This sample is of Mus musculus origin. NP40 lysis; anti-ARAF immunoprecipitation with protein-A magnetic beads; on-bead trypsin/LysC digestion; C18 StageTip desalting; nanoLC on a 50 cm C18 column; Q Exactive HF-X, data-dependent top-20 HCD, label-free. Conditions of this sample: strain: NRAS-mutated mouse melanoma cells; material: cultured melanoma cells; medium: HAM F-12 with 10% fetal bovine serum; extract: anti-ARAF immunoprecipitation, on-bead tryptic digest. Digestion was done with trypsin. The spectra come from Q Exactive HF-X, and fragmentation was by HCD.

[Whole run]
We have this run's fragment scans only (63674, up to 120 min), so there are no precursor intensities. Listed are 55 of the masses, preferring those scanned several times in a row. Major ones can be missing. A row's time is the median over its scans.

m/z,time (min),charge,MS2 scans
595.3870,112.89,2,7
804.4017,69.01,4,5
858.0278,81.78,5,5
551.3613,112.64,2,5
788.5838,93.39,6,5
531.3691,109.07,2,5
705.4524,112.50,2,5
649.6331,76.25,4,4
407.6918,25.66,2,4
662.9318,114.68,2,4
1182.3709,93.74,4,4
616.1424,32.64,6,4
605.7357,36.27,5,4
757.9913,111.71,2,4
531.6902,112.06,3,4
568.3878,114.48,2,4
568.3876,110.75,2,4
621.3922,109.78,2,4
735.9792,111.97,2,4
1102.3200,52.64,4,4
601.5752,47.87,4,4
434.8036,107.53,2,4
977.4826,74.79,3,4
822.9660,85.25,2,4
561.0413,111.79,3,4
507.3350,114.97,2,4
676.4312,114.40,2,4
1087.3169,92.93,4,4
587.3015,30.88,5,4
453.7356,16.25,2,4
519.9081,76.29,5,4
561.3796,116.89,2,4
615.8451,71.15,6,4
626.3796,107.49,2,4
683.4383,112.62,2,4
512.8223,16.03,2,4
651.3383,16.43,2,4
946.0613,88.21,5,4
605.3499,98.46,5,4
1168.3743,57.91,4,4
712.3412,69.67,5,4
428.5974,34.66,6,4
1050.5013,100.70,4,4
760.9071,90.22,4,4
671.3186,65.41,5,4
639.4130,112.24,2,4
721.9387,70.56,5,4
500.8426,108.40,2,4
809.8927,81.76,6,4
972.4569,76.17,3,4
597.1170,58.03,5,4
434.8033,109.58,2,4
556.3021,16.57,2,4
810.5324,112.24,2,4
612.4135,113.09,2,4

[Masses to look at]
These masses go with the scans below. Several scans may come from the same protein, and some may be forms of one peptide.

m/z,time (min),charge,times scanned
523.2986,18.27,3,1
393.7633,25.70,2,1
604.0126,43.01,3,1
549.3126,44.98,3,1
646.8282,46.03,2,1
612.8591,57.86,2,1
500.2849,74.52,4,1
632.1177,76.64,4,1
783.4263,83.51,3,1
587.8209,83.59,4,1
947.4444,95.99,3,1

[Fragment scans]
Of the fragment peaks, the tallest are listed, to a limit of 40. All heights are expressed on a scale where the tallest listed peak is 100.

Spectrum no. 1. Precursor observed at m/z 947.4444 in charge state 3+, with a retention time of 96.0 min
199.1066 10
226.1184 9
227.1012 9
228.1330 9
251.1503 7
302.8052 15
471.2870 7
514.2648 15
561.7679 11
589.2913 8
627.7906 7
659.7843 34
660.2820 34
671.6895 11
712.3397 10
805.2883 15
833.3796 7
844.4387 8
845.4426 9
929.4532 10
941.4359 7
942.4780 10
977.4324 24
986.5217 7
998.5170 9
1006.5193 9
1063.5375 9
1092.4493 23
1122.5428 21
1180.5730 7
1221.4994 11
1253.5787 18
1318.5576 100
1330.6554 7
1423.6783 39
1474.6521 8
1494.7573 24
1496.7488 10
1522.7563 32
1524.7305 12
Annotation:
| m/z | ion |
|---|---|
| 1318.5576 | y12 |
| 1423.6783 | b12 |
| 660.2820 | y12 2+ 13C |
| 659.7843 | y12 2+ |
| 1522.7563 | b13 |
| 1494.7573 | a13 |
| 977.4324 | y9 |
| 1092.4493 | y10 |
| 1122.5428 | b9 |
| 1253.5787 | b10 |
| 514.2648 | y4 |
| 561.7679 | b9 2+ |
| 1221.4994 | y11 |
| 712.3397 | b12 2+ |
| 199.1066 | internal-PE-CO |
| 227.1012 | internal-PE |
| 226.1184 | internal-GPA |
| 1474.6521 | y14 |
| 844.4387 | b7 |
| 833.3796 | y7 |
| 941.4359 | precursor-H2O 3+ |
Assignment: YGPARLWYDMLGVPEDGSGFDYGFK
ID confidence: 90%

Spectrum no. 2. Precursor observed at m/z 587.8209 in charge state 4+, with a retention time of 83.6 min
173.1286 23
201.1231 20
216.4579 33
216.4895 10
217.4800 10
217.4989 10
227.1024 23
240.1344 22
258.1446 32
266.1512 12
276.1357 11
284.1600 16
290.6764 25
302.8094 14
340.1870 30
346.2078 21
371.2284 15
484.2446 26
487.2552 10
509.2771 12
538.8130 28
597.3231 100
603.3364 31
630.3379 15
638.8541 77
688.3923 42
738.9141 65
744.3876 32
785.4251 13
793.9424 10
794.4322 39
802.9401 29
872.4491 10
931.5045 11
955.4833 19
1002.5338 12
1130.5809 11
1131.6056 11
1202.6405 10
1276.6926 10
Annotation:
| m/z | ion |
|---|---|
| 597.3231 | b5 |
| 638.8541 | y11 2+ |
| 738.9141 | y13 2+ |
| 688.3923 | y12 2+ |
| 794.4322 | y14-NH3 2+ |
| 258.1446 | b2 |
| 744.3876 | b6 |
| 603.3364 | y10 2+ |
| 340.1870 | internal-PEL |
| 802.9401 | y14 2+ |
| 538.8130 | y9 2+ |
| 484.2446 | b4 |
| 173.1286 | internal-TV-CO |
| 227.1024 | internal-EP |
| 240.1344 | b2-H2O |
| 346.2078 | y3 |
| 201.1231 | internal-TV |
| 955.4833 | b8-H2O |
| 630.3379 | y11-NH3 2+ |
| 509.2771 | y4 |
| 276.1357 | internal-FQ |
| 793.9424 | y14-H2O 2+ |
| 872.4491 | b7 |
| 1276.6926 | y11 |
| 487.2552 | b8 2+ |
Assignment: KEPELFQTVAEGLRQLYAQK
ID confidence: 99%

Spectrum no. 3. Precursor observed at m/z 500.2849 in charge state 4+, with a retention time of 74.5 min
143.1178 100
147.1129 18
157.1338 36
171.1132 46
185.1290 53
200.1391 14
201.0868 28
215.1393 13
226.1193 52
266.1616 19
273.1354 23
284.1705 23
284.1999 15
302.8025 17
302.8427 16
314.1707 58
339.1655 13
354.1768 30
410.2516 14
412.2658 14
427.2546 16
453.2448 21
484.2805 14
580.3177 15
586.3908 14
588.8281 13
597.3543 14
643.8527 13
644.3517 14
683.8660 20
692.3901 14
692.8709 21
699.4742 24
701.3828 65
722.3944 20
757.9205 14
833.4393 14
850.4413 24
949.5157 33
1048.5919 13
Annotation:
| m/z | ion |
|---|---|
| 143.1178 | a2 |
| 701.3828 | y11 2+ |
| 314.1707 | internal-LAE |
| 185.1290 | internal-LA |
| 226.1193 | internal-PQ |
| 171.1132 | b2 |
| 157.1338 | internal-LA-CO |
| 949.5157 | y7 |
| 354.1768 | internal-PQQ |
| 201.0868 | internal-AE |
| 850.4413 | y6 |
| 284.1705 | y2 |
| 692.8709 | y11-NH3 2+ |
| 453.2448 | internal-PQQV |
| 722.3944 | y5 |
| 266.1616 | y2-H2O |
| 147.1129 | y1 |
| 427.2546 | internal-LAEL |
| 284.1999 | b3 |
| 580.3177 | y9-NH3 2+ |
| 757.9205 | y12 2+ |
| 412.2658 | y3 |
| 833.4393 | y6-NH3 |
| 644.3517 | y10-NH3 2+ |
| 597.3543 | b6 |
| 484.2805 | b5 |
| 588.8281 | y9 2+ |
| 1048.5919 | y8 |
Assignment: AVLAELPQQVVQYFKHK
ID confidence: 99%

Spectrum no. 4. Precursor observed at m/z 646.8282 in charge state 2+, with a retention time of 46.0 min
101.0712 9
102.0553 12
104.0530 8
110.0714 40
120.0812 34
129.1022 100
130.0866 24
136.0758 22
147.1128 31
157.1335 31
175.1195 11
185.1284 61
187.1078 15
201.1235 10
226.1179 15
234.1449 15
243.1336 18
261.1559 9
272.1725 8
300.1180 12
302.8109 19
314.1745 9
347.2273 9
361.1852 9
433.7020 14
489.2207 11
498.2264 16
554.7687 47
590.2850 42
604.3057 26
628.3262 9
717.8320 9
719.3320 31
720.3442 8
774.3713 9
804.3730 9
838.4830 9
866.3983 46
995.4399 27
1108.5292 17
Annotation:
| m/z | ion |
|---|---|
| 185.1284 | b2 |
| 554.7687 | y9 2+ |
| 866.3983 | y7 |
| 590.2850 | y10 2+ |
| 120.0812 | imm. F |
| 157.1335 | a2 |
| 719.3320 | y6 |
| 995.4399 | y8 |
| 604.3057 | y5 |
| 243.1336 | internal-LE |
| 1108.5292 | y9 |
| 498.2264 | y8 2+ |
| 433.7020 | y7 2+ |
| 102.0553 | imm. E |
| 489.2207 | y8-H2O 2+ |
| 361.1852 | y3 |
Assignment: IALEFDKDRAD
ID confidence: 99%

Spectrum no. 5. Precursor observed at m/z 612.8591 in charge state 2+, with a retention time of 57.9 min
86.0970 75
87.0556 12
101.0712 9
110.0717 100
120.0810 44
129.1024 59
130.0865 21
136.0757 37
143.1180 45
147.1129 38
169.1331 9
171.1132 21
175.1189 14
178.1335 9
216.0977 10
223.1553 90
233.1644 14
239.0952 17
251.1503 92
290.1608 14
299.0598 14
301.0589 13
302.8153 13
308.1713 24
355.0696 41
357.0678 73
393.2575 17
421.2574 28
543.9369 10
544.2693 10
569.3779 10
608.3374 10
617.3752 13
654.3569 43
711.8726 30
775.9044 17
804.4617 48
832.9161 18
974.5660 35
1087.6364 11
Annotation:
| m/z | ion |
|---|---|
| 110.0717 | imm. H |
| 251.1503 | b2 |
| 223.1553 | a2 |
| 86.0970 | imm. L/I |
| 129.1024 | y1-H2O |
| 804.4617 | y7 |
| 143.1180 | internal-LG-CO |
| 120.0810 | imm. F |
| 147.1129 | y1 |
| 974.5660 | y9 |
| 421.2574 | b4 |
| 308.1713 | b3 |
| 171.1132 | internal-LG |
| 130.0865 | y1-NH3 |
| 393.2575 | a4 |
| 290.1608 | b3-H2O |
| 617.3752 | b6 |
| 87.0556 | imm. N |
| 216.0977 | internal-NT |
| 608.3374 | y5 |
Assignment: HLGLPVFNTVK
ID confidence: 99%

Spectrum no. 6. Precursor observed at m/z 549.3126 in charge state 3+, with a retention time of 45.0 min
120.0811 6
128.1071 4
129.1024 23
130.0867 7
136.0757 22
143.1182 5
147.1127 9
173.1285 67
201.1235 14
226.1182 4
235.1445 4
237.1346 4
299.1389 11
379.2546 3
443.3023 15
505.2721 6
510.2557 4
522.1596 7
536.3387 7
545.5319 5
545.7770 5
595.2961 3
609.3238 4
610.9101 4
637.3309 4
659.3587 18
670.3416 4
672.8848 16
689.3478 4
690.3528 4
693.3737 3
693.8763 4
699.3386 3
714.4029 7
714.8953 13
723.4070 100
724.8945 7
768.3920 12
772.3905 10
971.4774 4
Annotation:
| m/z | ion |
|---|---|
| 723.4070 | y13 2+ |
| 173.1285 | a2 |
| 129.1024 | y1-H2O |
| 672.8848 | y12 2+ |
| 443.3023 | y7 2+ |
| 201.1235 | b2 |
| 714.8953 | y13-NH3 2+ |
| 147.1127 | y1 |
| 536.3387 | y9 2+ |
| 714.4029 | y13-H2O 2+ |
| 130.0867 | y1-NH3 |
| 693.8763 | b13 2+ |
Assignment: TVTGTDADLRRLSLK
ID confidence: 90%

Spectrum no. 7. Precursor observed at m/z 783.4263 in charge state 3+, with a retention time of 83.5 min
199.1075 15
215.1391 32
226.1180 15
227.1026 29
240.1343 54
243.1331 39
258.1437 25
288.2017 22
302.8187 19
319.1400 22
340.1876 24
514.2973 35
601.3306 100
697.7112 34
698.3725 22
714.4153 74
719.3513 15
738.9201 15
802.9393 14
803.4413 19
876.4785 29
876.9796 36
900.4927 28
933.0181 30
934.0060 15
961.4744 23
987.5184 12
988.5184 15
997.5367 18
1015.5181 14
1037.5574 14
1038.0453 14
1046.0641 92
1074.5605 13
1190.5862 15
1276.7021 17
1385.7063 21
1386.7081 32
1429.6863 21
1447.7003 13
Same neutral mass as scan 2, at another charge and at about the same time. The peaks in common include that scan's b2, y11, y13 2+ and y14 2+.
Annotation:
| m/z | ion |
|---|---|
| 1046.0641 | y18 2+ |
| 240.1343 | b2-H2O |
| 876.9796 | y15 2+ 13C |
| 697.7112 | y18 3+ |
| 933.0181 | y16 2+ |
| 876.4785 | y15 2+ |
| 258.1437 | b2 |
| 340.1876 | internal-PEL |
| 803.4413 | y14 2+ 13C |
| 997.5367 | y17 2+ |
| 1276.7021 | y11 |
| 988.5184 | y17-H2O 2+ |
| 738.9201 | y13 2+ |
| 802.9393 | y14 2+ |
| 1037.5574 | b18 2+ |
Assignment: KEPELFQTVAEGLRQLYAQK
ID confidence: 90%

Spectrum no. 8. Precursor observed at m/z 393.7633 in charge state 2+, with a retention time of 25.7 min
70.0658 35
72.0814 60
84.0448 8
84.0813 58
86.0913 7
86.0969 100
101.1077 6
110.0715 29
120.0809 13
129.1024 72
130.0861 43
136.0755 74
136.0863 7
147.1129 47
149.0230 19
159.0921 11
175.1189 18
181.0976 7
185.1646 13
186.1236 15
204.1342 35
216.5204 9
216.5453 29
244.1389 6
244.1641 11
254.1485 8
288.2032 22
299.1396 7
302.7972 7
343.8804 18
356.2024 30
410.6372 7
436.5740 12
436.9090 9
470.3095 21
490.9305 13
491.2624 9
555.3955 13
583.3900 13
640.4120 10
Annotation:
| m/z | ion |
|---|---|
| 86.0969 | imm. L/I |
| 129.1024 | y1-H2O |
| 84.0813 | imm. K-NH3 |
| 147.1129 | y1 |
| 130.0861 | y1-NH3 |
| 204.1342 | y2 |
| 470.3095 | b4 |
| 186.1236 | y2-H2O |
| 555.3955 | a5 |
| 583.3900 | b5 |
| 640.4120 | b6 |
| 101.1077 | imm. K |
| 244.1389 | b2 |
Assignment: SRILLGK
ID confidence: 95%

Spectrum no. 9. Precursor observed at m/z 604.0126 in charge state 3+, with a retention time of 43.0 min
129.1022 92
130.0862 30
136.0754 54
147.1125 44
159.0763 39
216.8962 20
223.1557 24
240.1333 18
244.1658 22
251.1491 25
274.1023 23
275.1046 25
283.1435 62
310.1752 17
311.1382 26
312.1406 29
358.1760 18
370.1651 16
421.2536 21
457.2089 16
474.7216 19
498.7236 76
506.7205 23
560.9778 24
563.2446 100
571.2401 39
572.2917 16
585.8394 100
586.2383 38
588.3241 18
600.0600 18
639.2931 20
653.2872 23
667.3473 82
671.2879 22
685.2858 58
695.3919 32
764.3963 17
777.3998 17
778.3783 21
Against scan 5, this peptide measures about 585.31 Da heavier. The peaks in common include that scan's b2, b4 and y1.
Annotation:
| m/z | ion |
|---|---|
| 129.1022 | y1-H2O |
| 147.1125 | y1 |
| 695.3919 | y12 2+ |
| 130.0862 | y1-NH3 |
| 251.1491 | b2 |
| 223.1557 | a2 |
| 421.2536 | b4 |
| 588.3241 | y10-H2O 2+ |
Assignment: HLGLPVFNTVKEAKEK
ID confidence: 60%
Alternative assignments: something else (prob. 40%)

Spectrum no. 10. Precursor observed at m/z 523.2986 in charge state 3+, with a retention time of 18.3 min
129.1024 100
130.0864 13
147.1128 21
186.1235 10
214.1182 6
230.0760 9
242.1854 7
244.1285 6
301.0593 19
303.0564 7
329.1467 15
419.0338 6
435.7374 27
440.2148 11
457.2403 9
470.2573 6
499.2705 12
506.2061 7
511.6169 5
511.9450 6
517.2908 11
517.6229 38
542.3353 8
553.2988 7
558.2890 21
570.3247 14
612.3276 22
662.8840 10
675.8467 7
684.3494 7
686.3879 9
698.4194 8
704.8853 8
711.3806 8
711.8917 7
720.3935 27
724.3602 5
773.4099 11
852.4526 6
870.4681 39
Annotation:
| m/z | ion |
|---|---|
| 129.1024 | y1-H2O |
| 870.4681 | y8 |
| 517.6229 | precursor-NH3 3+ |
| 720.3935 | y13 2+ |
| 435.7374 | y8 2+ |
| 558.2890 | y5 |
| 147.1128 | y1 |
| 329.1467 | internal-DNV |
| 570.3247 | b5 |
| 130.0864 | y1-NH3 |
| 517.2908 | precursor-H2O 3+ |
| 440.2148 | b4-NH3 |
| 773.4099 | y7 |
| 186.1235 | internal-KG |
| 662.8840 | y12 2+ |
| 230.0760 | internal-DN |
| 457.2403 | b4 |
| 686.3879 | y6 |
| 698.4194 | b6 |
| 242.1854 | internal-LK |
| 553.2988 | b5-NH3 |
| 214.1182 | internal-NV |
| 244.1285 | b2 |
| 852.4526 | y8-H2O |
Assignment: KDNVLKPSKGPQEK
ID confidence: 99%

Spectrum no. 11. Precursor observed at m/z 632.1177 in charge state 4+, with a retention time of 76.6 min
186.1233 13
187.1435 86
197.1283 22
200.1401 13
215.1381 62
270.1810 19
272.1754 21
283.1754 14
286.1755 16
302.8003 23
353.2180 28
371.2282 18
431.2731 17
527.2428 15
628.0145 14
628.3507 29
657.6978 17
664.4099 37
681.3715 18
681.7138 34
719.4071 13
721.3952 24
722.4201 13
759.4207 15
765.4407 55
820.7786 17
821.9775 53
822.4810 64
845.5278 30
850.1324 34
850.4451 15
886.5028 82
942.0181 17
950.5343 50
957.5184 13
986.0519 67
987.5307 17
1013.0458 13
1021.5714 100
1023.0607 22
Annotation:
| m/z | ion |
|---|---|
| 1021.5714 | y19 2+ |
| 187.1435 | internal-IT-CO |
| 886.5028 | y16 2+ |
| 986.0519 | y18 2+ |
| 822.4810 | y15 2+ 13C |
| 215.1381 | internal-IT |
| 765.4407 | y14 2+ |
| 821.9775 | y15 2+ |
| 950.5343 | y17 2+ |
| 664.4099 | y12 2+ |
| 353.2180 | b4-H2O |
| 197.1283 | internal-IT-H2O |
| 270.1810 | b3 |
| 371.2282 | b4 |
| 942.0181 | y17-NH3 2+ |
| 657.6978 | y18 3+ |
| 431.2731 | y4 |
| 286.1755 | internal-TIA |
Assignment: GVITIAAQELSDNRVITLSLAGRK
ID confidence: 90%

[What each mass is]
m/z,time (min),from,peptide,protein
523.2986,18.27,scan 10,KDNVLKPSKGPQEK,Rbbp6
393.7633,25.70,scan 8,SRILLGK,Taf1
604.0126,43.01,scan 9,HLGLPVFNTVKEAKEK (uncertain),"Suclg1, if the peptide is right"
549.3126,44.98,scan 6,TVTGTDADLRRLSLK,Taf1
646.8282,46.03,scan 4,IALEFDKDRAD,Lactb
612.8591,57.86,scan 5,HLGLPVFNTVK,Suclg1
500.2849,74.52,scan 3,AVLAELPQQVVQYFKHK,Cpne2
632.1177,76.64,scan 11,GVITIAAQELSDNRVITLSLAGRK,Cpne2
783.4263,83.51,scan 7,KEPELFQTVAEGLRQLYAQK,Ehd1
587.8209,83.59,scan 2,KEPELFQTVAEGLRQLYAQK,Ehd1
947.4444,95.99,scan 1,YGPARLWYDMLGVPEDGSGFDYGFK,Taf1

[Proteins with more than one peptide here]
- Scans 1, 6 and 8: 3 peptides of Transcription initiation factor TFIID subunit 1 (Taf1, Q80UV9). These scans cover residues 364-388, 559-565 and 1008-1022 of its 1891 residues.
- Scans 3 and 11: 2 peptides of Copine-2 (Cpne2, P59108). These scans cover residues 142-165 and 522-538 of its 548 residues.